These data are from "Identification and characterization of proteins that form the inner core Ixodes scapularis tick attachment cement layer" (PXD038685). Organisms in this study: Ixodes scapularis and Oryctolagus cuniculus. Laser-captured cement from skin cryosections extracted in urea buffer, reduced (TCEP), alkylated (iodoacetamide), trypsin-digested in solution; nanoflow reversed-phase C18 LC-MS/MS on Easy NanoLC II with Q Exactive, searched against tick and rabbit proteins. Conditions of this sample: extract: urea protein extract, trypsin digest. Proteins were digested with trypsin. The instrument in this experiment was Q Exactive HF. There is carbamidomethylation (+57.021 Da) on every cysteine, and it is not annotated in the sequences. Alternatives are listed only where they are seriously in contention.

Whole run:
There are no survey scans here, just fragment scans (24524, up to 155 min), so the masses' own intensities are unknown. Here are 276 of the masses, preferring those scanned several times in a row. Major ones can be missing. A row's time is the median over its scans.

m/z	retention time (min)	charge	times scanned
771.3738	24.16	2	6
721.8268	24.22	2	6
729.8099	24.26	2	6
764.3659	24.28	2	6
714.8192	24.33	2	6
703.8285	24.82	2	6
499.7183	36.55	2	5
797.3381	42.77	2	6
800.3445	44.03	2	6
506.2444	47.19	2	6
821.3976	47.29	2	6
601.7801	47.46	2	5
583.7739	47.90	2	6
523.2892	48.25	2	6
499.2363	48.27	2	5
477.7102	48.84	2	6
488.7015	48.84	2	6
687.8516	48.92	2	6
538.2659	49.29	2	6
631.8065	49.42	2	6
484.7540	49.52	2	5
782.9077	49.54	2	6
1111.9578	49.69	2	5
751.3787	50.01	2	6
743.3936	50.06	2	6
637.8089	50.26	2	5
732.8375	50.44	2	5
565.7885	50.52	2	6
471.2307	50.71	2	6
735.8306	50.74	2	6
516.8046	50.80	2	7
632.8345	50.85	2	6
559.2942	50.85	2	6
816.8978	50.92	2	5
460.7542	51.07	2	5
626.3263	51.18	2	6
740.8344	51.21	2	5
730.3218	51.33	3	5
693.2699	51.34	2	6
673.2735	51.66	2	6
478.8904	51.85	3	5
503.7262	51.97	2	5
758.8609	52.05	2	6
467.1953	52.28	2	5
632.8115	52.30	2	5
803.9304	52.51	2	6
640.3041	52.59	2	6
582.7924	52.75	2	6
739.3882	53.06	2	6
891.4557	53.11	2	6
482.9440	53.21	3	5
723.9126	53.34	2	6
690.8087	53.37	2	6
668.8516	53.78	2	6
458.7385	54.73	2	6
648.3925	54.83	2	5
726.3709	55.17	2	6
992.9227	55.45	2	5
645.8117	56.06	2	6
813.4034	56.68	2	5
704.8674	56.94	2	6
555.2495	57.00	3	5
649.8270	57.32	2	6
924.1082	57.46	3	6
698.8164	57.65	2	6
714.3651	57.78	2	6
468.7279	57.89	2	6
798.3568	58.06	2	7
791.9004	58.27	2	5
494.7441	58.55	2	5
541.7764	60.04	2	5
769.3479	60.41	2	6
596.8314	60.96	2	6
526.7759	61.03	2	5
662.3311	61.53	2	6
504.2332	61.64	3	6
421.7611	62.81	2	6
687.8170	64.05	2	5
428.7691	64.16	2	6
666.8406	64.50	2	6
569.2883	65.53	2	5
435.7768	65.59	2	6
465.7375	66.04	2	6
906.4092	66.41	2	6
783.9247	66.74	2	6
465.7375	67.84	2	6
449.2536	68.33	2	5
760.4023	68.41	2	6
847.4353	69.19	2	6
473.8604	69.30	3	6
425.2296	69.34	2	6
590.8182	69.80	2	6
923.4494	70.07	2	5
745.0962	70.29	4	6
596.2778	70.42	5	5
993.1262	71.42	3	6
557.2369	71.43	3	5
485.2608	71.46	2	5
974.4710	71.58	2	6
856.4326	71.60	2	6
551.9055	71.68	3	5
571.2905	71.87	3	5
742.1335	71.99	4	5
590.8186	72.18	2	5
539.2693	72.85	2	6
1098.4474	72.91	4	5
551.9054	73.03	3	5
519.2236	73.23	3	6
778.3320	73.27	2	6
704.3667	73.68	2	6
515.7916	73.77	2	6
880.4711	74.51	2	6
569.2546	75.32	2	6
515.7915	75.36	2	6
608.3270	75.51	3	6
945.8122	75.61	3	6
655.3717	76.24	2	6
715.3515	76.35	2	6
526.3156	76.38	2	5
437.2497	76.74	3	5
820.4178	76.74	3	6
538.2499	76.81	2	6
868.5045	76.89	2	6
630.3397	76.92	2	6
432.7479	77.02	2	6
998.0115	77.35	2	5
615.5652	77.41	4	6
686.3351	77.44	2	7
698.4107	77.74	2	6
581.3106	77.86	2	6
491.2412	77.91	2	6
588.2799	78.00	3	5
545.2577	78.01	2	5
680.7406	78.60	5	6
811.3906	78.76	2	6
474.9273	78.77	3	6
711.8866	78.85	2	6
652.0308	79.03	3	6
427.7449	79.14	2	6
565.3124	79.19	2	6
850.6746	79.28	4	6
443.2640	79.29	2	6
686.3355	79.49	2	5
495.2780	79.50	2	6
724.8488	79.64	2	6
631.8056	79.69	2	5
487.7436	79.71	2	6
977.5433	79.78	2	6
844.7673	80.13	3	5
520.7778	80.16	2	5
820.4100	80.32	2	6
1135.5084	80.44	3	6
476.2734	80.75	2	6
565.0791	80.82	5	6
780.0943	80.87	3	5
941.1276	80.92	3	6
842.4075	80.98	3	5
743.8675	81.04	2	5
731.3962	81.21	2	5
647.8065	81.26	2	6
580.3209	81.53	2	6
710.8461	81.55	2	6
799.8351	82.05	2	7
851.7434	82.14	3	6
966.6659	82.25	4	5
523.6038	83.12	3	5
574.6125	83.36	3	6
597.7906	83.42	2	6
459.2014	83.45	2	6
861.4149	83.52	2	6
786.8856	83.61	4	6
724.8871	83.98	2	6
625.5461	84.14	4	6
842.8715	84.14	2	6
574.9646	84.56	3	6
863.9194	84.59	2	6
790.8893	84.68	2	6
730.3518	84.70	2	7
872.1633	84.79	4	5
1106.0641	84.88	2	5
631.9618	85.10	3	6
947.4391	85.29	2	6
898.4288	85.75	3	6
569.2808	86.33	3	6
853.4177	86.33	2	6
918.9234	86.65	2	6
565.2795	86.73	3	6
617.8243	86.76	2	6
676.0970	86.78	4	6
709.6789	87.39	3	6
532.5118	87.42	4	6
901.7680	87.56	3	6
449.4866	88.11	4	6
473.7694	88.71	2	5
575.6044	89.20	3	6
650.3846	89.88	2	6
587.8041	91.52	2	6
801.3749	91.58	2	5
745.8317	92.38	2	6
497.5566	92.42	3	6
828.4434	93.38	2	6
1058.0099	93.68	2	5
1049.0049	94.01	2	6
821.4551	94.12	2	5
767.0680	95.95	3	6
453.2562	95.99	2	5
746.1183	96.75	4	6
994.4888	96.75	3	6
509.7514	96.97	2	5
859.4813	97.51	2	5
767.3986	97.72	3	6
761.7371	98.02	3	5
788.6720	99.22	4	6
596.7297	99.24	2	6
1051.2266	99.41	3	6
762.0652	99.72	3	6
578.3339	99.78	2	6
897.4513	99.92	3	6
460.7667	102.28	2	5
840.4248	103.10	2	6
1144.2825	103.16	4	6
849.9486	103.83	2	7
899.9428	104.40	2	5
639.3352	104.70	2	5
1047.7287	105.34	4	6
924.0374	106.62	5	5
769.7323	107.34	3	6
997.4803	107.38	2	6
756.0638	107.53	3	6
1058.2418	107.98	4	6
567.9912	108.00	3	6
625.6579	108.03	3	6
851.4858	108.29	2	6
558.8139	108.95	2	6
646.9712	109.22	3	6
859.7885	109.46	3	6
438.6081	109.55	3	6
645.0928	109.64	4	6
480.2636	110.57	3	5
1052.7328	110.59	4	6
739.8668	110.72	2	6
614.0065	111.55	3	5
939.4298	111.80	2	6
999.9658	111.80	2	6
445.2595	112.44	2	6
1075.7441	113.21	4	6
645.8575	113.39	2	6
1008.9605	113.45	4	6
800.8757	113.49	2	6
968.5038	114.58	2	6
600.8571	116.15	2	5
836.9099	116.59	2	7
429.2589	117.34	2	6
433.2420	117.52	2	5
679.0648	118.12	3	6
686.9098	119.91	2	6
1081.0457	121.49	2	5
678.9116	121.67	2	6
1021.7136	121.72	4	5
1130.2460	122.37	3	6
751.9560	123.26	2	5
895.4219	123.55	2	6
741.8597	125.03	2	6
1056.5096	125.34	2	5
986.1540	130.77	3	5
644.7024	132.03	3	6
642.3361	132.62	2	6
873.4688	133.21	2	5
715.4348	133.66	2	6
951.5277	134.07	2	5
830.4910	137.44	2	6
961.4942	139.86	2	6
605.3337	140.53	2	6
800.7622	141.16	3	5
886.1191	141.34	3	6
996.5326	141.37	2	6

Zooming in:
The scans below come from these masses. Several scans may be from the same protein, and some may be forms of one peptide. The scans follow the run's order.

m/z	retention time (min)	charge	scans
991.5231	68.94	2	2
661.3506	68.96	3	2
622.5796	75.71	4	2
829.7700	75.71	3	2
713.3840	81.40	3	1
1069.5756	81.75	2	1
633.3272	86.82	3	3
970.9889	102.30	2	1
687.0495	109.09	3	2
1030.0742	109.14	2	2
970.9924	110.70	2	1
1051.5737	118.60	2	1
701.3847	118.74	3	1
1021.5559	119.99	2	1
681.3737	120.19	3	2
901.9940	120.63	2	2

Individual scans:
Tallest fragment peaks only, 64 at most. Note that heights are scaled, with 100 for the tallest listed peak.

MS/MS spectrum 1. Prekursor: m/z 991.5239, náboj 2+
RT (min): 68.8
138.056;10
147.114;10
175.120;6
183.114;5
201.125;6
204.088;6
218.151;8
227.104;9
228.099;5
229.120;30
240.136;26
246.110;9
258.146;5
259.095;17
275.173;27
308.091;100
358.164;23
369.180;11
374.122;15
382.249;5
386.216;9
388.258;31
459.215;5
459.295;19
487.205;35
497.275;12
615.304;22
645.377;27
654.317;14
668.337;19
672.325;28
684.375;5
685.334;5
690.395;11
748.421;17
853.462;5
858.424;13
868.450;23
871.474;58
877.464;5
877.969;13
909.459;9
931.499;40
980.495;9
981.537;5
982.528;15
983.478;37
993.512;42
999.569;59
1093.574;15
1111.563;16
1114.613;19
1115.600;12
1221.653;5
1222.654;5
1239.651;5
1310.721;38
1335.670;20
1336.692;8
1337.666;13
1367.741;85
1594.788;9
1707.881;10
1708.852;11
Candidates: {"LDEEKGPVDKPEWALGAK": "99%"}
Protein: Troponin I (IscW_ISCW023443, B7QKT0)
Matched peaks: 147.11 -> y(1), 218.15 -> y(2), 275.17 -> y(3), 388.26 -> y(4), 459.30 -> y(5), 645.38 -> y(6), 871.47 -> y(8), 999.57 -> y(9), 1310.72 -> y(12), 1367.74 -> y(13), 684.38 -> y(13)++, 748.42 -> y(14)++, 877.46 -> y(16)++, 229.12 -> b(2), 358.16 -> b(3), 487.21 -> b(4), 615.30 -> b(5), 672.33 -> b(6), 868.45 -> b(8), 983.48 -> b(9), 1111.56 -> b(10), 1337.67 -> b(12), 1594.79 -> b(14), 1707.88 -> b(15), 258.15 -> y(3)-NH3, 853.46 -> y(8)-H2O, 654.32 -> b(6)-H2O, 909.46 -> b(17)-H2O++, 201.13 -> a(2), 459.22 -> a(4), 227.10 -> PE internal, 259.10 -> EE internal, 369.18 -> GPVD internal, 374.12 -> DEE internal, 382.25 -> KGPV internal

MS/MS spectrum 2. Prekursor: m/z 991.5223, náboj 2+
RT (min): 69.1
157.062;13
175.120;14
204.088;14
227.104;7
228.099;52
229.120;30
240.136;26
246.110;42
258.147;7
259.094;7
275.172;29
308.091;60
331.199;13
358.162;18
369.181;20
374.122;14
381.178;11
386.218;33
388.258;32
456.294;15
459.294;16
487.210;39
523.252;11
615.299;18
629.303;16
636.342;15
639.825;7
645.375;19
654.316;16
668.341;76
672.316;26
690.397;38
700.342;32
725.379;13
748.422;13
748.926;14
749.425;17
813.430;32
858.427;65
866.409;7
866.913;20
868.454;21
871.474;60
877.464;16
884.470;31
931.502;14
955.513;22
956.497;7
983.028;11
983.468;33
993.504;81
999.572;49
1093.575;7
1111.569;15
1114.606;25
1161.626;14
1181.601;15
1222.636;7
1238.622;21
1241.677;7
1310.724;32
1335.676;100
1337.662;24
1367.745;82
The same precursor as scan 1 and at about the same time. The peaks in common include scan 1's y(5), y(6), y(8), y(9), y(12), y(13), y(14)++ and y(16)++.
Candidates: {"LDEEKGPVDKPEWALGAK": "99%"}
Protein: Troponin I (IscW_ISCW023443, B7QKT0)
Matched peaks: 275.17 -> y(3), 388.26 -> y(4), 459.29 -> y(5), 645.38 -> y(6), 871.47 -> y(8), 999.57 -> y(9), 1114.61 -> y(10), 1310.72 -> y(12), 1367.75 -> y(13), 748.42 -> y(14)++, 877.46 -> y(16)++, 229.12 -> b(2), 358.16 -> b(3), 487.21 -> b(4), 615.30 -> b(5), 672.32 -> b(6), 868.45 -> b(8), 983.47 -> b(9), 1111.57 -> b(10), 1337.66 -> b(12), 258.15 -> y(3)-NH3, 654.32 -> b(6)-H2O, 1093.58 -> b(10)-H2O, 369.18 -> GPVD internal, 374.12 -> DEE internal, 748.93 -> y(14)++ isotope, 749.43 -> y(14)++ 2nd isotope

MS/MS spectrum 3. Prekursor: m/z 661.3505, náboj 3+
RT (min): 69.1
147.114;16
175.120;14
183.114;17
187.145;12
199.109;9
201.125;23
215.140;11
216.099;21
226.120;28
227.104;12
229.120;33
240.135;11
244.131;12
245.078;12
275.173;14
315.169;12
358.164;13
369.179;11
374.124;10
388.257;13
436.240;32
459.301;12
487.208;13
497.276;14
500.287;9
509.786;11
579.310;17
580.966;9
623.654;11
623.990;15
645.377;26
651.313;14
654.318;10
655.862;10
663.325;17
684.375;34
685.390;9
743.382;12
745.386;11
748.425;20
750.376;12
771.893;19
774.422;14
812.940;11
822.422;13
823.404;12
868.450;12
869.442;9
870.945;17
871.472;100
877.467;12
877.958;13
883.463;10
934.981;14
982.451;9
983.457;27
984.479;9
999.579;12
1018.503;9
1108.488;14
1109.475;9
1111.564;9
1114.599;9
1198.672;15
The same neutral mass as scan 2, at another charge and at about the same time. Recurring here: that scan's y(4), y(5), y(6), y(8), y(9), y(10), y(14)++ and y(16)++.
Candidates: {"LDEEKGPVDKPEWALGAK": "99%"}
Protein: Troponin I (IscW_ISCW023443, B7QKT0)
Matched peaks: 147.11 -> y(1), 275.17 -> y(3), 388.26 -> y(4), 459.30 -> y(5), 645.38 -> y(6), 774.42 -> y(7), 871.47 -> y(8), 436.24 -> y(8)++, 999.58 -> y(9), 500.29 -> y(9)++, 1114.60 -> y(10), 655.86 -> y(12)++, 684.38 -> y(13)++, 748.43 -> y(14)++, 812.94 -> y(15)++, 877.47 -> y(16)++, 934.98 -> y(17)++, 623.65 -> y(17)+++, 229.12 -> b(2), 358.16 -> b(3), 487.21 -> b(4), 868.45 -> b(8), 1111.56 -> b(10), 654.32 -> b(6)-H2O, 201.13 -> a(2), 199.11 -> PE-CO internal, 227.10 -> PE internal, 244.13 -> DK internal, 245.08 -> DE internal, 315.17 -> EKG internal, 369.18 -> GPVD internal, 374.12 -> DEE internal, 623.99 -> y(17)+++ isotope

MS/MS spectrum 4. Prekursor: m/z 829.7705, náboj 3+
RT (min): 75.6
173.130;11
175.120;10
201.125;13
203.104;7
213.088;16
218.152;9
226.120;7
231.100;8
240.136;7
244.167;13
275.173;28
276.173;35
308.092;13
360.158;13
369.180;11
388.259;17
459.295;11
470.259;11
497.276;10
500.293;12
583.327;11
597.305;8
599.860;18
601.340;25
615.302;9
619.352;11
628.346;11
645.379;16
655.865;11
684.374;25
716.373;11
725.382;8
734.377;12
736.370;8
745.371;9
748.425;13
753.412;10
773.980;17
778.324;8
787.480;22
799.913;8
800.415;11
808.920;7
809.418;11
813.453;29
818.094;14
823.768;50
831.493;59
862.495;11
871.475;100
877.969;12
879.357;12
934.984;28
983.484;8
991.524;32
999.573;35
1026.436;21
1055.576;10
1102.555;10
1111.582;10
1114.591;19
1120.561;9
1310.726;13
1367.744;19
Compared with scan 1, this peptide measures about 505.26 Da heavier. Shared peaks include that scan's y(5), y(6), y(8), y(9), y(12), y(13), y(13)++ and y(14)++. Shifted by that mass: scan 1's b(2) to 734.38 (b(6) here), b(5) to 1120.56 (b(9) here).
Candidates: {"ETFKLDEEKGPVDKPEWALGAK": "99%"}
Protein: Troponin I (IscW_ISCW023443, B7QKT0)
Matched peaks: 218.15 -> y(2), 275.17 -> y(3), 388.26 -> y(4), 459.30 -> y(5), 645.38 -> y(6), 871.48 -> y(8), 999.57 -> y(9), 500.29 -> y(9)++, 1114.59 -> y(10), 1310.73 -> y(12), 655.87 -> y(12)++, 1367.74 -> y(13), 684.37 -> y(13)++, 748.43 -> y(14)++, 934.98 -> y(17)++, 991.52 -> y(18)++, 1055.58 -> y(19)++, 231.10 -> b(2), 619.35 -> b(5), 734.38 -> b(6), 1120.56 -> b(9), 808.92 -> b(14)++, 201.13 -> y(2)-NH3, 628.35 -> y(6)-NH3, 213.09 -> b(2)-H2O, 360.16 -> b(3)-H2O, 601.34 -> b(5)-H2O, 716.37 -> b(6)-H2O, 1102.56 -> b(9)-H2O, 799.91 -> b(14)-H2O++, 800.42 -> b(14)-NH3++, 203.10 -> a(2), 823.77 -> prec-H2O+++, 276.17 -> FK internal, 369.18 -> GPVD internal, 597.31 -> PEWAL internal, 809.42 -> b(14)++ isotope

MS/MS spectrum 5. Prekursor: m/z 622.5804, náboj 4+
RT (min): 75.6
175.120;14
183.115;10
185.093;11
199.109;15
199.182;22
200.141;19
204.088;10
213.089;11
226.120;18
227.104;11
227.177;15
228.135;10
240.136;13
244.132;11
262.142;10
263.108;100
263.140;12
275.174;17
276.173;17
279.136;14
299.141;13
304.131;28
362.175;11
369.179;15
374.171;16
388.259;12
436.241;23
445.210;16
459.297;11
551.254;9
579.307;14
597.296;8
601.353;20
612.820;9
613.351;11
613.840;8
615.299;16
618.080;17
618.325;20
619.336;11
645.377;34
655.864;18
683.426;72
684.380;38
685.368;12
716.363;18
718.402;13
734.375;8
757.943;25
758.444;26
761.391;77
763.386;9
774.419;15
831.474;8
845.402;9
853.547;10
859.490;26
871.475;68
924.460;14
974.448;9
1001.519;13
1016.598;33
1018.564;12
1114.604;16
The same neutral mass as scan 4, at another charge and at about the same time. Recurring here: scan 4's y(3), y(4), y(5), y(6), y(8), y(10), y(12)++ and y(13)++.
Candidates: {"ETFKLDEEKGPVDKPEWALGAK": "99%"}
Protein: Troponin I (IscW_ISCW023443, B7QKT0)
Matched peaks: 275.17 -> y(3), 388.26 -> y(4), 459.30 -> y(5), 645.38 -> y(6), 774.42 -> y(7), 871.48 -> y(8), 436.24 -> y(8)++, 1114.60 -> y(10), 655.86 -> y(12)++, 684.38 -> y(13)++, 734.38 -> b(6), 200.14 -> y(2)-H2O, 213.09 -> b(2)-H2O, 716.36 -> b(6)-H2O, 974.45 -> b(8)-H2O, 618.08 -> prec-H2O++++, 618.33 -> prec-NH3++++, 369.18 -> GPVD internal

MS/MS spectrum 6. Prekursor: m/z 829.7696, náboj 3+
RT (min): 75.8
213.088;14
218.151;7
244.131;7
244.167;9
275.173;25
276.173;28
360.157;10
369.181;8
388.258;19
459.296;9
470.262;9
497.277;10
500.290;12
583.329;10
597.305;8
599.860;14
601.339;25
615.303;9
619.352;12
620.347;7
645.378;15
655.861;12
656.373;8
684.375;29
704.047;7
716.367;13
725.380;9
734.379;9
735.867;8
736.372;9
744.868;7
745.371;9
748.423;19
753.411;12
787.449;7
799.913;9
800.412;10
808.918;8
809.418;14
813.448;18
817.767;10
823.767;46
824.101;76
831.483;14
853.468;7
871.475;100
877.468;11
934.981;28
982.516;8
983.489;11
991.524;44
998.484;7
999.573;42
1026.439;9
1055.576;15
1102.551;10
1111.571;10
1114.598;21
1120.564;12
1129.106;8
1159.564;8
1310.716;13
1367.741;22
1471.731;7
The same precursor as scan 4 and at about the same time. Recurring here: scan 4's y(12), y(12)++, y(13), y(13)++, y(14)++, y(17)++, y(18)++ and y(19)++.
Candidates: {"ETFKLDEEKGPVDKPEWALGAK": "99%"}
Protein: Troponin I (IscW_ISCW023443, B7QKT0)
Matched peaks: 218.15 -> y(2), 275.17 -> y(3), 388.26 -> y(4), 459.30 -> y(5), 645.38 -> y(6), 871.48 -> y(8), 999.57 -> y(9), 500.29 -> y(9)++, 1114.60 -> y(10), 1310.72 -> y(12), 655.86 -> y(12)++, 1367.74 -> y(13), 684.38 -> y(13)++, 748.42 -> y(14)++, 877.47 -> y(16)++, 934.98 -> y(17)++, 991.52 -> y(18)++, 1055.58 -> y(19)++, 704.05 -> y(19)+++, 1129.11 -> y(20)++, 619.35 -> b(5), 734.38 -> b(6), 1120.56 -> b(9), 744.87 -> b(13)++, 808.92 -> b(14)++, 853.47 -> y(8)-H2O, 982.52 -> y(18)-H2O++, 213.09 -> b(2)-H2O, 360.16 -> b(3)-H2O, 601.34 -> b(5)-H2O, 716.37 -> b(6)-H2O, 1102.55 -> b(9)-H2O, 1159.56 -> b(10)-H2O, 735.87 -> b(13)-H2O++, 799.91 -> b(14)-H2O++, 800.41 -> b(14)-NH3++, 823.77 -> prec-H2O+++, 824.10 -> prec-NH3+++, 244.13 -> DK internal, 276.17 -> FK internal, 369.18 -> GPVD internal, 597.31 -> PEWAL internal, 736.37 -> b(13)-H2O++ isotope, 745.37 -> b(13)++ isotope, 809.42 -> b(14)++ isotope

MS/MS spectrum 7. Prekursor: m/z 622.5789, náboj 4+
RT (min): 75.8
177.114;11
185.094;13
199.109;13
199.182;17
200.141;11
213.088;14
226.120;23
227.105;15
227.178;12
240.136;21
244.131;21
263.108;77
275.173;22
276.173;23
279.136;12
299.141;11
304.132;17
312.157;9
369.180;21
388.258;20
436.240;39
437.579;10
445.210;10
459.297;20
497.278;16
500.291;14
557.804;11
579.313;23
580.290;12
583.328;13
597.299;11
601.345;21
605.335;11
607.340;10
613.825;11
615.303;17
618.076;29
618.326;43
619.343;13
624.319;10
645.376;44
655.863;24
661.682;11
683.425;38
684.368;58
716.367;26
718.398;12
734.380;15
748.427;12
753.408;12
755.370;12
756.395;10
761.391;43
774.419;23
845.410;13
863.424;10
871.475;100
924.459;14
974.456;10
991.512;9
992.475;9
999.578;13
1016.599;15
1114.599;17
Same neutral mass as scan 6, at another charge and at about the same time. Shared peaks include that scan's y(8), y(9), y(9)++, y(10), y(12)++, y(13)++, y(14)++ and y(18)++.
Candidates: {"ETFKLDEEKGPVDKPEWALGAK": "99%"}
Protein: Troponin I (IscW_ISCW023443, B7QKT0)
Matched peaks: 275.17 -> y(3), 388.26 -> y(4), 459.30 -> y(5), 645.38 -> y(6), 774.42 -> y(7), 871.48 -> y(8), 436.24 -> y(8)++, 999.58 -> y(9), 500.29 -> y(9)++, 1114.60 -> y(10), 557.80 -> y(10)++, 607.34 -> y(11)++, 655.86 -> y(12)++, 437.58 -> y(12)+++, 684.37 -> y(13)++, 748.43 -> y(14)++, 991.51 -> y(18)++, 619.34 -> b(5), 734.38 -> b(6), 863.42 -> b(7), 992.48 -> b(8), 200.14 -> y(2)-H2O, 213.09 -> b(2)-H2O, 601.35 -> b(5)-H2O, 716.37 -> b(6)-H2O, 845.41 -> b(7)-H2O, 974.46 -> b(8)-H2O, 580.29 -> b(10)-H2O++, 618.08 -> prec-H2O++++, 618.33 -> prec-NH3++++, 199.11 -> PE-CO internal, 227.11 -> PE internal, 244.13 -> DK internal, 276.17 -> FK internal, 312.16 -> PVD internal, 369.18 -> GPVD internal

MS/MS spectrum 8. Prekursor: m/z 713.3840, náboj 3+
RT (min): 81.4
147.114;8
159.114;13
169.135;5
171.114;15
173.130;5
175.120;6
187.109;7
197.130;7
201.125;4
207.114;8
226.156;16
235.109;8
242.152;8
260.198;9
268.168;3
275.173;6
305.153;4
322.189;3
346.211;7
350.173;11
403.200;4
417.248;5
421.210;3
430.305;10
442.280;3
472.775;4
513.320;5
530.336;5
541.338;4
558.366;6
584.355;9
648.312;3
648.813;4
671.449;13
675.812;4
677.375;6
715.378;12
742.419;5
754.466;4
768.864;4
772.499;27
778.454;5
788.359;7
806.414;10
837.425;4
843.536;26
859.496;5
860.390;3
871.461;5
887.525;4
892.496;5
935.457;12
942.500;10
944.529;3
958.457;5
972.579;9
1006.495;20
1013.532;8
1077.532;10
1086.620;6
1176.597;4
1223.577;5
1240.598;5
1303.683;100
Candidates: {"IGAPKPVDNCNEATLQGILK": "99%"}
Protein: Troponin I (IscW_ISCW023443, B7QKT0)
Matched peaks: 147.11 -> y(1), 260.20 -> y(2), 430.31 -> y(4), 558.37 -> y(5), 671.45 -> y(6), 772.50 -> y(7), 843.54 -> y(8), 972.58 -> y(9), 1086.62 -> y(10), 171.11 -> b(2), 242.15 -> b(3), 778.45 -> b(8), 892.50 -> b(9), 648.31 -> b(12)++, 541.34 -> y(5)-NH3, 648.81 -> b(12)++ isotope
Probable second peptide in the scan: SVYAAEEM[Oxidation]LAAGAK (2+, m/z 713.85): 187.11 -> b(2), 275.17 -> y(3), 346.21 -> y(4), 350.17 -> b(3), 417.25 -> y(5), 421.21 -> b(4), 530.34 -> y(6), 806.41 -> y(8), 935.46 -> y(9), 1006.50 -> y(10), 1077.53 -> y(11), 1240.60 -> y(12)

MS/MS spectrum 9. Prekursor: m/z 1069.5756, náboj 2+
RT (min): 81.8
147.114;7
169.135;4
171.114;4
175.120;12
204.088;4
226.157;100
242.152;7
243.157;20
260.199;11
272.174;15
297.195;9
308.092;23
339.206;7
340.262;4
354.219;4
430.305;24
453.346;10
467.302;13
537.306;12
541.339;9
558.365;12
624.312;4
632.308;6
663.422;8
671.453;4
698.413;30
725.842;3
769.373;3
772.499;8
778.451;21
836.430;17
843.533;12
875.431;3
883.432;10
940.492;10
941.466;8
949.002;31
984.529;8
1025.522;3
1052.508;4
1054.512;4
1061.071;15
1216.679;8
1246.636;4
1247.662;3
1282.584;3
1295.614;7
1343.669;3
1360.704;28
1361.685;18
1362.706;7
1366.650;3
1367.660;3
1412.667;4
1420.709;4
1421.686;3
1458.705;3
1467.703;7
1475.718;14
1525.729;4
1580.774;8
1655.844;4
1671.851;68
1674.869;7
The same neutral mass as scan 8, at another charge and at about the same time. Shared peaks include scan 8's b(8), y(1), y(2), y(4), y(5), y(6), y(7) and y(8).
Candidates: {"IGAPKPVDNCNEATLQGILK": "99%"}
Protein: Troponin I (IscW_ISCW023443, B7QKT0)
Matched peaks: 147.11 -> y(1), 260.20 -> y(2), 430.31 -> y(4), 558.37 -> y(5), 671.45 -> y(6), 772.50 -> y(7), 843.53 -> y(8), 1360.70 -> y(12), 1475.72 -> y(13), 1671.85 -> y(15), 836.43 -> y(15)++, 949.00 -> y(17)++, 984.53 -> y(18)++, 171.11 -> b(2), 242.15 -> b(3), 339.21 -> b(4), 467.30 -> b(5), 663.42 -> b(7), 778.45 -> b(8), 1295.61 -> b(12), 1366.65 -> b(13), 1467.70 -> b(14), 1580.77 -> b(15), 883.43 -> b(17)++, 541.34 -> y(5)-NH3, 1343.67 -> y(12)-NH3, 1458.71 -> y(13)-NH3, 940.49 -> y(17)-NH3++, 725.84 -> b(14)-NH3++, 1061.07 -> prec-NH3++, 226.16 -> PK internal, 297.20 -> APK internal, 354.22 -> GAPK internal, 537.31 -> PKPVD internal, 1367.66 -> b(13) isotope

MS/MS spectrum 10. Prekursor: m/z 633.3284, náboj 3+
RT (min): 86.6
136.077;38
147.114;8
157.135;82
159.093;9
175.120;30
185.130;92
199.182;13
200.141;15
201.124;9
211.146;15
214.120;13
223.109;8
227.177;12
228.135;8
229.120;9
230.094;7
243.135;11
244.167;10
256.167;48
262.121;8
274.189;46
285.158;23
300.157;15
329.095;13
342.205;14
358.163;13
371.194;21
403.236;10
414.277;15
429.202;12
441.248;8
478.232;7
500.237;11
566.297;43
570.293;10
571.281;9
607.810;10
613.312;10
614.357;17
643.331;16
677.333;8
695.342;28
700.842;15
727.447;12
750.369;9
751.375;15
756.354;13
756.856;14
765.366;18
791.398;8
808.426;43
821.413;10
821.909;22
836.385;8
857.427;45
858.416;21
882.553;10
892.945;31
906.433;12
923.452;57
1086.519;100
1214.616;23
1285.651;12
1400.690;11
Candidates: {"IAALEDAKYDLEYEVR": "99%"}
Protein: Troponin I (IscW_ISCW023443, B7QKT0)
Matched peaks: 175.12 -> y(1), 274.19 -> y(2), 403.24 -> y(3), 566.30 -> y(4), 695.34 -> y(5), 808.43 -> y(6), 923.45 -> y(7), 1086.52 -> y(8), 1214.62 -> y(9), 607.81 -> y(9)++, 1285.65 -> y(10), 643.33 -> y(10)++, 1400.69 -> y(11), 700.84 -> y(11)++, 765.37 -> y(12)++, 821.91 -> y(13)++, 857.43 -> y(14)++, 892.95 -> y(15)++, 185.13 -> b(2), 256.17 -> b(3), 677.33 -> y(5)-H2O, 791.40 -> y(6)-NH3, 906.43 -> y(7)-NH3, 756.35 -> y(12)-H2O++, 756.86 -> y(12)-NH3++, 157.14 -> a(2), 200.14 -> AK internal, 201.12 -> DL-CO internal, 229.12 -> DL internal, 243.14 -> LE internal, 358.16 -> LED internal, 429.20 -> ALED internal, 478.23 -> DAKY internal, 136.08 -> imm Y

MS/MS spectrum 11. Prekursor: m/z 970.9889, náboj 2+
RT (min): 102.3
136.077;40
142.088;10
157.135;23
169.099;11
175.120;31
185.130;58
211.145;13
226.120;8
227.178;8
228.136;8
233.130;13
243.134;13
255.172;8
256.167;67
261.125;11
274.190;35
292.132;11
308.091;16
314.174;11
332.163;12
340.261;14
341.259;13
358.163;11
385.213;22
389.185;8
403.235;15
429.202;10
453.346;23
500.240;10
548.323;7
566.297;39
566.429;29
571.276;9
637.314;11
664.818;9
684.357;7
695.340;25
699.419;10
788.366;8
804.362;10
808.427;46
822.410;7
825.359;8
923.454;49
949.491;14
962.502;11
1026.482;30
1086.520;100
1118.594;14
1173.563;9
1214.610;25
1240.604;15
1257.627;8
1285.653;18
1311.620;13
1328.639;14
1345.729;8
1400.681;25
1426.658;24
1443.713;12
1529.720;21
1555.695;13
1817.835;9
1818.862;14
Candidates: unidentified

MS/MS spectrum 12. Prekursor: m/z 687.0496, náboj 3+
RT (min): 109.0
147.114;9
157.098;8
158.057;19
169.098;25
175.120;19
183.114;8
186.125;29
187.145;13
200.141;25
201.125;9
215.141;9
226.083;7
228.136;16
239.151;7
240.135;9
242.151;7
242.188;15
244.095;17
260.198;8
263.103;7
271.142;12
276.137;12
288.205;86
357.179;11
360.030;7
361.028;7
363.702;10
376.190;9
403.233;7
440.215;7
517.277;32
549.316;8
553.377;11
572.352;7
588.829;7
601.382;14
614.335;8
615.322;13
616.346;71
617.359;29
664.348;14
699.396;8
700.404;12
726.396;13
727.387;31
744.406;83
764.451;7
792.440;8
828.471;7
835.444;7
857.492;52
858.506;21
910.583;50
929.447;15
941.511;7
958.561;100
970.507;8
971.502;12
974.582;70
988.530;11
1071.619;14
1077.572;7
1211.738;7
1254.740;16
Candidates: {"QKDFLINELTIQVNDLR": "99%"}
Protein: Troponin I (IscW_ISCW023443, B7QKT0)
Matched peaks: 175.12 -> y(1), 288.21 -> y(2), 403.23 -> y(3), 517.28 -> y(4), 616.35 -> y(5), 744.41 -> y(6), 857.49 -> y(7), 1071.62 -> y(9), 726.40 -> y(6)-H2O, 363.70 -> y(6)-H2O++, 941.51 -> y(8)-NH3, 239.15 -> b(2)-H2O, 240.14 -> b(2)-NH3, 614.34 -> b(5)-H2O, 615.32 -> b(5)-NH3, 970.51 -> b(8)-H2O, 357.18 -> INE internal, 376.19 -> DFL internal

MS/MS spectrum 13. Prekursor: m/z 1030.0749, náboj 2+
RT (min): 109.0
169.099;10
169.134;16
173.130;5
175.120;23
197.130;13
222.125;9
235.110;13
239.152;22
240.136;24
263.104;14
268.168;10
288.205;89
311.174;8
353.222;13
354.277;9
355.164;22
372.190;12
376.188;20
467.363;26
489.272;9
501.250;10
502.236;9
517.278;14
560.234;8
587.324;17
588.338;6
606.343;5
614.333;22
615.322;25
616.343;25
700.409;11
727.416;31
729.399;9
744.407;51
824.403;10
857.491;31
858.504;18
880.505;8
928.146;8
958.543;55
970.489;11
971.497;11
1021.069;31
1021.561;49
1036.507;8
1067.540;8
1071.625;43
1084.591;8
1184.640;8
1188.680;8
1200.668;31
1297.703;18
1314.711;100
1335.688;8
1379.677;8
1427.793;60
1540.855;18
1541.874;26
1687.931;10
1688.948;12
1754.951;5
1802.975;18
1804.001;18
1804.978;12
Same neutral mass as scan 12, in a different charge state and at about the same time. Recurring here: scan 12's y(1), y(2), y(4), y(5), y(6), y(7) and y(9).
Candidates: {"QKDFLINELTIQVNDLR": "99%"}
Protein: Troponin I (IscW_ISCW023443, B7QKT0)
Matched peaks: 175.12 -> y(1), 288.21 -> y(2), 517.28 -> y(4), 616.34 -> y(5), 744.41 -> y(6), 857.49 -> y(7), 958.54 -> y(8), 1071.63 -> y(9), 1200.67 -> y(10), 1314.71 -> y(11), 1427.79 -> y(12), 1687.93 -> y(14), 1802.98 -> y(15), 372.19 -> b(3), 239.15 -> b(2)-H2O, 240.14 -> b(2)-NH3, 355.16 -> b(3)-NH3, 501.25 -> b(4)-H2O, 502.24 -> b(4)-NH3, 614.33 -> b(5)-H2O, 615.32 -> b(5)-NH3, 727.42 -> b(6)-H2O, 971.50 -> b(8)-NH3, 1184.64 -> b(10)-H2O, 1021.07 -> prec-H2O++, 1021.56 -> prec-NH3++, 235.11 -> DF-CO internal, 263.10 -> DF internal, 376.19 -> DFL internal, 489.27 -> DFLI internal, 1688.95 -> y(14) isotope

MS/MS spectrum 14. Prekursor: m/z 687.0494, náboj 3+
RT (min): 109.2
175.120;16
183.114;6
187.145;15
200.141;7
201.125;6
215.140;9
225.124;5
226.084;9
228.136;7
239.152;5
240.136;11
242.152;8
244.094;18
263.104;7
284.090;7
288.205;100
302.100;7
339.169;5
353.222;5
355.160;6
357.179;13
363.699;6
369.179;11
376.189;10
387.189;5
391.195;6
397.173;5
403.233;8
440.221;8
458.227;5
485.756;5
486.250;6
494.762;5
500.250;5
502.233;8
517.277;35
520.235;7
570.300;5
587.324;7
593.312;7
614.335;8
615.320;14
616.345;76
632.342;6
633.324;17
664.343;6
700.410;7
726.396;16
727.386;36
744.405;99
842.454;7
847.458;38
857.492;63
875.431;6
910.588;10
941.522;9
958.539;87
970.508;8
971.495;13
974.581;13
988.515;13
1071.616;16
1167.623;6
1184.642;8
The same precursor as scan 12 and at about the same time. The peaks in common include that scan's y(1), y(2), y(3), y(4), y(5), y(6), y(7) and y(9).
Candidates: {"QKDFLINELTIQVNDLR": "99%"}
Protein: Troponin I (IscW_ISCW023443, B7QKT0)
Matched peaks: 175.12 -> y(1), 288.21 -> y(2), 403.23 -> y(3), 517.28 -> y(4), 616.35 -> y(5), 744.41 -> y(6), 857.49 -> y(7), 958.54 -> y(8), 1071.62 -> y(9), 632.34 -> b(5), 988.52 -> b(8), 494.76 -> b(8)++, 500.25 -> y(4)-NH3, 726.40 -> y(6)-H2O, 363.70 -> y(6)-H2O++, 239.15 -> b(2)-H2O, 240.14 -> b(2)-NH3, 355.16 -> b(3)-NH3, 502.23 -> b(4)-NH3, 614.34 -> b(5)-H2O, 615.32 -> b(5)-NH3, 842.45 -> b(7)-NH3, 970.51 -> b(8)-H2O, 971.50 -> b(8)-NH3, 485.76 -> b(8)-H2O++, 486.25 -> b(8)-NH3++, 1184.64 -> b(10)-H2O, 593.31 -> b(10)-NH3++, 187.15 -> LT-CO internal, 200.14 -> IN-CO internal, 215.14 -> LT internal, 226.08 -> NE-H2O internal, 228.14 -> IN internal, 242.15 -> IQ internal, 244.09 -> NE internal, 263.10 -> DF internal, 339.17 -> INE-H2O internal, 357.18 -> INE internal, 376.19 -> DFL internal, 458.23 -> NELT internal

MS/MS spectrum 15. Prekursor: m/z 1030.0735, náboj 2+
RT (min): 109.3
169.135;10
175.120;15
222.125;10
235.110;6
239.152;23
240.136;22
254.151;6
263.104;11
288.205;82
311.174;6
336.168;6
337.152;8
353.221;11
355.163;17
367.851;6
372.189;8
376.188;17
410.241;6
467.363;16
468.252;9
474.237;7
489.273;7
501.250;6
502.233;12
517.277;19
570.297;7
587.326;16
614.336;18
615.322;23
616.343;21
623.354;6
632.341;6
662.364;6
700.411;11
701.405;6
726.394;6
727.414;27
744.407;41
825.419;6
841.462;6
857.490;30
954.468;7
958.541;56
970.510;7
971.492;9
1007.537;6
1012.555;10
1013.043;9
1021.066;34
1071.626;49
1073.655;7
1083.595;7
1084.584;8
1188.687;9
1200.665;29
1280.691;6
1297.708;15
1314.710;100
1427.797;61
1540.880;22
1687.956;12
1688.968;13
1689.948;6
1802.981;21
Same precursor as scan 13 and at about the same time. The peaks in common include scan 13's y(7), y(8), y(9), y(10), y(11), y(12), y(14) and y(15).
Candidates: {"QKDFLINELTIQVNDLR": "99%"}
Protein: Troponin I (IscW_ISCW023443, B7QKT0)
Matched peaks: 175.12 -> y(1), 288.21 -> y(2), 517.28 -> y(4), 616.34 -> y(5), 744.41 -> y(6), 857.49 -> y(7), 958.54 -> y(8), 1071.63 -> y(9), 1200.67 -> y(10), 1314.71 -> y(11), 1427.80 -> y(12), 1540.88 -> y(13), 1687.96 -> y(14), 1802.98 -> y(15), 372.19 -> b(3), 632.34 -> b(5), 726.39 -> y(6)-H2O, 239.15 -> b(2)-H2O, 240.14 -> b(2)-NH3, 355.16 -> b(3)-NH3, 501.25 -> b(4)-H2O, 502.23 -> b(4)-NH3, 614.34 -> b(5)-H2O, 615.32 -> b(5)-NH3, 727.41 -> b(6)-H2O, 841.46 -> b(7)-H2O, 970.51 -> b(8)-H2O, 971.49 -> b(8)-NH3, 1083.60 -> b(9)-H2O, 1084.58 -> b(9)-NH3, 1021.07 -> prec-H2O++, 235.11 -> DF-CO internal, 263.10 -> DF internal, 376.19 -> DFL internal, 489.27 -> DFLI internal, 1688.97 -> y(14) isotope

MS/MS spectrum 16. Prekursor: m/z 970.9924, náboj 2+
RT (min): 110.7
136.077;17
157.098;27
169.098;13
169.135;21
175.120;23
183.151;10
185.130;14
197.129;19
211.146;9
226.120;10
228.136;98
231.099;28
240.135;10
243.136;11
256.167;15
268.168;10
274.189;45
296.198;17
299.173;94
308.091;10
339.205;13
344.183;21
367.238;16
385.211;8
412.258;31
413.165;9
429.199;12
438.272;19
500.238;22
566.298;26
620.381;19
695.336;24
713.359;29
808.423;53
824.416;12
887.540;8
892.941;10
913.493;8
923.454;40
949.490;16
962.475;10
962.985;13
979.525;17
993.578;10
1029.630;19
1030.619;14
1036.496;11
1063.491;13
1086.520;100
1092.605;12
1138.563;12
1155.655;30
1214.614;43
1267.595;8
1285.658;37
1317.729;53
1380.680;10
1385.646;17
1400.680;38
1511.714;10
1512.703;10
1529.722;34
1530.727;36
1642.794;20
Compared with scan 10, this peptide measures about 43.01 Da heavier. The peaks in common include scan 10's y(5), y(6), y(7), y(8), y(9), y(10), y(11) and y(15)++. Shifted by that mass: scan 10's b(2) to 228.14, b(3) to 299.17.
Candidates: {"[Carbamyl]-IAALEDAKYDLEYEVR": "90%"}
Protein: Troponin I (IscW_ISCW023443, B7QKT0)
Matched peaks: 175.12 -> y(1), 274.19 -> y(2), 566.30 -> y(4), 695.34 -> y(5), 808.42 -> y(6), 923.45 -> y(7), 1086.52 -> y(8), 1214.61 -> y(9), 1285.66 -> y(10), 1400.68 -> y(11), 1529.72 -> y(12), 1642.79 -> y(13), 892.94 -> y(15)++, 157.10 -> b(1), 228.14 -> b(2), 299.17 -> b(3), 412.26 -> b(4), 1511.71 -> y(12)-H2O, 1512.70 -> y(12)-NH3, 962.48 -> prec-NH3++, 185.13 -> AL internal, 243.14 -> LE internal, 256.17 -> AAL internal, 385.21 -> AALE internal, 429.20 -> ALED internal, 136.08 -> imm Y, 962.99 -> prec-NH3++ isotope, 1530.73 -> y(12) isotope

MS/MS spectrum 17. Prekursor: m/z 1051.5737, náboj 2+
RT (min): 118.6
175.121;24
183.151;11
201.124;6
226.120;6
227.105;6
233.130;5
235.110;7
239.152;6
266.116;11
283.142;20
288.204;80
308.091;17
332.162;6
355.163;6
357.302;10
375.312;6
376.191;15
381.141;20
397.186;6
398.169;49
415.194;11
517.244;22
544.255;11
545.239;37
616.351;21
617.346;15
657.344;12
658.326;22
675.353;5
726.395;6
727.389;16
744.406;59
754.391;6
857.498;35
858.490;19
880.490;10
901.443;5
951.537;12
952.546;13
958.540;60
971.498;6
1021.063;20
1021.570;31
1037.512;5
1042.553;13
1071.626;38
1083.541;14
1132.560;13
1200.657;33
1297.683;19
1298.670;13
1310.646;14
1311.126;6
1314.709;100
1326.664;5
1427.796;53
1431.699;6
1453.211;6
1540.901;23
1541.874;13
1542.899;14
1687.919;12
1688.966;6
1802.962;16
Against scan 13, the neutral mass is about 43.00 Da heavier. Recurring here: scan 13's y(6), y(7), y(8), y(9), y(10), y(11), y(12) and y(15). Moved by the same mass: that scan's b(3) to 415.19.
Candidates: {"QK[Carbamyl]DFLINELTIQVNDLR": "90%"}
Protein: Troponin I (IscW_ISCW023443, B7QKT0)
Matched peaks: 175.12 -> y(1), 288.20 -> y(2), 616.35 -> y(5), 744.41 -> y(6), 857.50 -> y(7), 958.54 -> y(8), 1071.63 -> y(9), 1200.66 -> y(10), 1314.71 -> y(11), 1427.80 -> y(12), 1540.90 -> y(13), 1802.96 -> y(15), 415.19 -> b(3), 675.35 -> b(5), 726.40 -> y(6)-H2O, 727.39 -> y(6)-NH3, 1297.68 -> y(11)-NH3, 283.14 -> b(2)-NH3, 397.19 -> b(3)-H2O, 398.17 -> b(3)-NH3, 544.26 -> b(4)-H2O, 545.24 -> b(4)-NH3, 657.34 -> b(5)-H2O, 658.33 -> b(5)-NH3, 1042.55 -> prec-H2O++, 376.19 -> DFL internal

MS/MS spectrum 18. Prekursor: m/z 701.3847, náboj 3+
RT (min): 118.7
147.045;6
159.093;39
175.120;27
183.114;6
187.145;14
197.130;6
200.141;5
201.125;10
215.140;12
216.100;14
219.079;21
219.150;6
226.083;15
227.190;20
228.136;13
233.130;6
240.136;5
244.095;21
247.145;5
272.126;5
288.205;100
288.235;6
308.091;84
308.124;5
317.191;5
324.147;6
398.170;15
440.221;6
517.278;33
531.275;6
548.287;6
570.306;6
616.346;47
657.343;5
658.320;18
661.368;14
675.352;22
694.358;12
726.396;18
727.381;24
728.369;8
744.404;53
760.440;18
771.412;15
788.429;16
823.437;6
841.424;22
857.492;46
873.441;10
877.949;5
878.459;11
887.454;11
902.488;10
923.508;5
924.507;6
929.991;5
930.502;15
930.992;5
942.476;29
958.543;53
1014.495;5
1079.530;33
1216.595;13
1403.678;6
Candidates: {"QK[Carbamyl]DFLINELTIQVNDLR": "40%", "[Carbamyl]-QKDFLINELTIQVNDLR": "25%"}
Too few site-determining ions to place the modification firmly.
Protein: Troponin I (IscW_ISCW023443, B7QKT0), if the peptide is right
Matched peaks (top candidate): 175.12 -> y(1), 288.21 -> y(2), 517.28 -> y(4), 616.35 -> y(5), 744.40 -> y(6), 857.49 -> y(7), 958.54 -> y(8), 675.35 -> b(5), 788.43 -> b(6), 902.49 -> b(7), 726.40 -> y(6)-H2O, 727.38 -> y(6)-NH3, 398.17 -> b(3)-NH3, 657.34 -> b(5)-H2O, 658.32 -> b(5)-NH3, 771.41 -> b(6)-NH3, 1014.50 -> b(8)-NH3, 760.44 -> a(6), 187.15 -> LT-CO internal, 197.13 -> LT-H2O internal, 200.14 -> IN-CO internal, 215.14 -> LT internal, 216.10 -> NE-CO internal, 226.08 -> NE-H2O internal, 228.14 -> IN internal, 244.10 -> NE internal

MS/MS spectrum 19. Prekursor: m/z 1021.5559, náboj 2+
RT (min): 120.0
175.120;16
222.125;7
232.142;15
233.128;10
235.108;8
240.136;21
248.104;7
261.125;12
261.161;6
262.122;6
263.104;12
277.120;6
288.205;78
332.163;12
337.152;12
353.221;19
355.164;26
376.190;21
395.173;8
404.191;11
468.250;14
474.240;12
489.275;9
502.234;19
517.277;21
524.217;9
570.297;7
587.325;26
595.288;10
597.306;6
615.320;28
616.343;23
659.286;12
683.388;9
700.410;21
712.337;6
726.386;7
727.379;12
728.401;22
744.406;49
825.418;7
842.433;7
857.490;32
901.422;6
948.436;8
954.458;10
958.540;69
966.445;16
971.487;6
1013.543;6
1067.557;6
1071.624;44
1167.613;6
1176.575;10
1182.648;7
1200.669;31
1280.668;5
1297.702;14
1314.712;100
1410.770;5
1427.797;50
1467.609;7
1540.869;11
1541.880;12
Relative to scan 14, this peptide measures about 17.03 Da lighter. Shared peaks include scan 14's y(1), y(2), y(4), y(5), y(6), y(7), y(8) and y(9). Moved by the same mass: scan 14's b(5) to 615.32, b(8) to 971.49.
Candidates: {"[Gln->pyro-Glu]-QKDFLINELTIQVNDLR": "99%"}
Protein: Troponin I (IscW_ISCW023443, B7QKT0)
Matched peaks: 175.12 -> y(1), 288.21 -> y(2), 517.28 -> y(4), 616.34 -> y(5), 744.41 -> y(6), 857.49 -> y(7), 958.54 -> y(8), 1071.62 -> y(9), 1200.67 -> y(10), 1314.71 -> y(11), 1427.80 -> y(12), 1540.87 -> y(13), 240.14 -> b(2), 355.16 -> b(3), 502.23 -> b(4), 615.32 -> b(5), 728.40 -> b(6), 971.49 -> b(8), 727.38 -> y(6)-NH3, 1182.65 -> y(10)-H2O, 1410.77 -> y(12)-NH3, 222.13 -> b(2)-H2O, 337.15 -> b(3)-H2O, 597.31 -> b(5)-H2O, 825.42 -> b(7)-NH3, 954.46 -> b(8)-NH3, 1067.56 -> b(9)-NH3, 1167.61 -> b(10)-H2O, 474.24 -> a(4), 587.33 -> a(5), 700.41 -> a(6), 235.11 -> DF-CO internal, 261.16 -> FL internal, 263.10 -> DF internal, 376.19 -> DFL internal, 489.28 -> DFLI internal, 1541.88 -> y(13) isotope

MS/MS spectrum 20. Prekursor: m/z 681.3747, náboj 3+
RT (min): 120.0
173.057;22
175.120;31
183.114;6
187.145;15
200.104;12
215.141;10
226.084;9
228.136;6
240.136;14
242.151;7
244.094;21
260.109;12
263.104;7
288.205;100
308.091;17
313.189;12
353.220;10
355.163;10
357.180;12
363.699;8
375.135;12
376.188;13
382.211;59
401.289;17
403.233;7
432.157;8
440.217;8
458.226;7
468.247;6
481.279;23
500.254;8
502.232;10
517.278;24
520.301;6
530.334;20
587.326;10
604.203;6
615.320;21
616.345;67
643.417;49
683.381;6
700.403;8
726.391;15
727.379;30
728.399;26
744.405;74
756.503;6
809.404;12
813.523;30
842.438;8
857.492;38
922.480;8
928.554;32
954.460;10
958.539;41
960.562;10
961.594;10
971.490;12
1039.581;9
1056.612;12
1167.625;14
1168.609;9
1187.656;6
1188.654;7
Same neutral mass as scan 19, in a different charge state and at about the same time. Shared peaks include that scan's b(8), y(1), y(2), y(4), y(5), y(6), y(7) and y(8).
Candidates: {"[Gln->pyro-Glu]-QKDFLINELTIQVNDLR": "99%"}
Protein: Troponin I (IscW_ISCW023443, B7QKT0)
Matched peaks: 175.12 -> y(1), 288.21 -> y(2), 403.23 -> y(3), 517.28 -> y(4), 616.35 -> y(5), 744.41 -> y(6), 857.49 -> y(7), 958.54 -> y(8), 240.14 -> b(2), 355.16 -> b(3), 502.23 -> b(4), 615.32 -> b(5), 728.40 -> b(6), 842.44 -> b(7), 971.49 -> b(8), 500.25 -> y(4)-NH3, 726.39 -> y(6)-H2O, 727.38 -> y(6)-NH3, 363.70 -> y(6)-H2O++, 954.46 -> b(8)-NH3, 587.33 -> a(5), 700.40 -> a(6), 187.15 -> LT-CO internal, 215.14 -> LT internal, 226.08 -> NE-H2O internal, 228.14 -> IN internal, 242.15 -> IQ internal, 244.09 -> NE internal, 263.10 -> DF internal, 357.18 -> INE internal, 376.19 -> DFL internal, 458.23 -> NELT internal

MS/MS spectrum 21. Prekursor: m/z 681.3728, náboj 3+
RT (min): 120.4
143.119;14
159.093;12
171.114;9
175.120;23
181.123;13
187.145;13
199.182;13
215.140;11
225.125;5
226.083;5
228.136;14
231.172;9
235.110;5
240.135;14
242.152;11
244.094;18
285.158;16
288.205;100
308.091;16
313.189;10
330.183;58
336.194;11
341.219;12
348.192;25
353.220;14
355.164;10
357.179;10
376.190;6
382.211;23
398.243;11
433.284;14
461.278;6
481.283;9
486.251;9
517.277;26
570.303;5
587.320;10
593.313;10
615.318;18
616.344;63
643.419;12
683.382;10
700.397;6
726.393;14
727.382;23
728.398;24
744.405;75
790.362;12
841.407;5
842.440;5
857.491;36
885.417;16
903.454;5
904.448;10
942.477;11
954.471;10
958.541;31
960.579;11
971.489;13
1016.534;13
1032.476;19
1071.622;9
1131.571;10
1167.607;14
The same neutral mass as scan 19, in a different charge state and at about the same time. The peaks in common include scan 19's y(1), y(2), y(4), y(5), y(6), y(7), y(8) and y(9).
Candidates: {"[Gln->pyro-Glu]-QKDFLINELTIQVNDLR": "99%"}
Protein: Troponin I (IscW_ISCW023443, B7QKT0)
Matched peaks: 175.12 -> y(1), 288.21 -> y(2), 517.28 -> y(4), 616.34 -> y(5), 744.41 -> y(6), 857.49 -> y(7), 958.54 -> y(8), 1071.62 -> y(9), 240.14 -> b(2), 355.16 -> b(3), 615.32 -> b(5), 728.40 -> b(6), 842.44 -> b(7), 971.49 -> b(8), 486.25 -> b(8)++, 593.31 -> b(10)++, 726.39 -> y(6)-H2O, 727.38 -> y(6)-NH3, 954.47 -> b(8)-NH3, 1167.61 -> b(10)-H2O, 587.32 -> a(5), 187.15 -> LT-CO internal, 215.14 -> LT internal, 226.08 -> NE-H2O internal, 228.14 -> IN internal, 242.15 -> IQ internal, 244.09 -> NE internal, 341.22 -> LIN internal, 357.18 -> INE internal, 376.19 -> DFL internal

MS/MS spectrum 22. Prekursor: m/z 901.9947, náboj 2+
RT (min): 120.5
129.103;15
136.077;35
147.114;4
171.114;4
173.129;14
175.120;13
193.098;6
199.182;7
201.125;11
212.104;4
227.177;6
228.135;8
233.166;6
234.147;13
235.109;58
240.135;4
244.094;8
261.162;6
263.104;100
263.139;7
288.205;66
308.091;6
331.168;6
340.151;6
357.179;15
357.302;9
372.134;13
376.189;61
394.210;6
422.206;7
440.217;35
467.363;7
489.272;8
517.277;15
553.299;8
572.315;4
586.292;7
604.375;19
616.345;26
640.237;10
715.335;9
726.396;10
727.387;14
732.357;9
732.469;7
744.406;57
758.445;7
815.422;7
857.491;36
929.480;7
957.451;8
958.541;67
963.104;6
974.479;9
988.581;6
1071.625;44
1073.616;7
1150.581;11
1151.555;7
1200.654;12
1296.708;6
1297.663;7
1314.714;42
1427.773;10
Relative to scan 14, this peptide measures about 256.15 Da lighter. Shared peaks include scan 14's y(1), y(2), y(4), y(5), y(6), y(7), y(8) and y(9). Moved by the same mass: that scan's b(5) to 376.19 (b(3) here), b(8) to 732.36 (b(6) here).
Candidates: {"DFLINELTIQVNDLR": "99%"}
Protein: Troponin I (IscW_ISCW023443, B7QKT0)
Matched peaks: 175.12 -> y(1), 288.21 -> y(2), 517.28 -> y(4), 616.35 -> y(5), 744.41 -> y(6), 857.49 -> y(7), 958.54 -> y(8), 1071.63 -> y(9), 1200.65 -> y(10), 1314.71 -> y(11), 1427.77 -> y(12), 263.10 -> b(2), 376.19 -> b(3), 489.27 -> b(4), 732.36 -> b(6), 726.40 -> y(6)-H2O, 727.39 -> y(6)-NH3, 1296.71 -> y(11)-H2O, 586.29 -> b(5)-NH3, 715.34 -> b(6)-NH3, 929.48 -> b(8)-NH3, 235.11 -> a(2), 199.18 -> LI-CO internal, 227.18 -> LI internal, 228.14 -> IN internal, 233.17 -> FL-CO internal, 244.09 -> NE internal, 261.16 -> FL internal, 357.18 -> INE internal

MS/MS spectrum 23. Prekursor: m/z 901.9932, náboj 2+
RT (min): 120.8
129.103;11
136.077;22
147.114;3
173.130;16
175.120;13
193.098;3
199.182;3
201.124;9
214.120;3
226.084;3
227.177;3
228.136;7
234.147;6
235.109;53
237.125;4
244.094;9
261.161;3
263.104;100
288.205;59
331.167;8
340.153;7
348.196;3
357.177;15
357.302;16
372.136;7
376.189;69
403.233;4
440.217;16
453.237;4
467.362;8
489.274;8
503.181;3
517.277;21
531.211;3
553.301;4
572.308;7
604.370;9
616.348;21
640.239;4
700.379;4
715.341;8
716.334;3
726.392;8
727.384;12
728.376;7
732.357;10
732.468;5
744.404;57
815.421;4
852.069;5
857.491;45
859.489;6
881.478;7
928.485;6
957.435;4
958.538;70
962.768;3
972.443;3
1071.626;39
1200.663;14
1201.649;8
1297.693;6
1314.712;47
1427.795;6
Same precursor as scan 22 and at about the same time. The peaks in common include that scan's y(5), y(6), y(7), y(8), y(9), y(10), y(11) and y(12).
Candidates: {"DFLINELTIQVNDLR": "99%"}
Protein: Troponin I (IscW_ISCW023443, B7QKT0)
Matched peaks: 175.12 -> y(1), 288.21 -> y(2), 403.23 -> y(3), 517.28 -> y(4), 616.35 -> y(5), 744.40 -> y(6), 857.49 -> y(7), 958.54 -> y(8), 1071.63 -> y(9), 1200.66 -> y(10), 1314.71 -> y(11), 1427.80 -> y(12), 263.10 -> b(2), 376.19 -> b(3), 489.27 -> b(4), 732.36 -> b(6), 726.39 -> y(6)-H2O, 727.38 -> y(6)-NH3, 1297.69 -> y(11)-NH3, 715.34 -> b(6)-NH3, 928.49 -> b(8)-H2O, 235.11 -> a(2), 348.20 -> a(3), 199.18 -> LI-CO internal, 214.12 -> VN internal, 226.08 -> NE-H2O internal, 227.18 -> LI internal, 228.14 -> IN internal, 244.09 -> NE internal, 261.16 -> FL internal, 357.18 -> INE internal

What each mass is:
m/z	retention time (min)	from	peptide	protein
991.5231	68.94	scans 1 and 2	LDEEKGPVDKPEWALGAK	Troponin I (B7QKT0)
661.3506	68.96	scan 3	LDEEKGPVDKPEWALGAK	Troponin I (B7QKT0)
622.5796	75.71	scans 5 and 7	ETFKLDEEKGPVDKPEWALGAK	Troponin I (B7QKT0)
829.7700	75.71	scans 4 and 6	ETFKLDEEKGPVDKPEWALGAK	Troponin I (B7QKT0)
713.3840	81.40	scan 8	IGAPKPVDNCNEATLQGILK	Troponin I (B7QKT0)
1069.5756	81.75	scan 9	IGAPKPVDNCNEATLQGILK	Troponin I (B7QKT0)
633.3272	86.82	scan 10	IAALEDAKYDLEYEVR	Troponin I (B7QKT0)
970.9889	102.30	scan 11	unknown	-
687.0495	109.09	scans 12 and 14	QKDFLINELTIQVNDLR	Troponin I (B7QKT0)
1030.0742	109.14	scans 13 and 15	QKDFLINELTIQVNDLR	Troponin I (B7QKT0)
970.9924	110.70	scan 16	[Carbamyl]-IAALEDAKYDLEYEVR	Troponin I (B7QKT0)
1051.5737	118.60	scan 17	QK[Carbamyl]DFLINELTIQVNDLR	Troponin I (B7QKT0)
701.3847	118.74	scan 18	QK[Carbamyl]DFLINELTIQVNDLR (only a guess)	Troponin I (B7QKT0), if the peptide is right
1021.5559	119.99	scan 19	[Gln->pyro-Glu]-QKDFLINELTIQVNDLR	Troponin I (B7QKT0)
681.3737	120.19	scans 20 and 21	[Gln->pyro-Glu]-QKDFLINELTIQVNDLR	Troponin I (B7QKT0)
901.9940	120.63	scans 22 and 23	DFLINELTIQVNDLR	Troponin I (B7QKT0)

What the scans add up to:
- Scans 1, 2, 3, 4, 5, 6, 7, 8, 9, 10, 12, 13, 14, 15, 16, 17, 19, 20, 21, 22 and 23: 6 peptides of Troponin I (IscW_ISCW023443, B7QKT0). These scans cover residues 70-89, 95-127 and 166-187 of its 192 residues. Scan 18 may belong here too.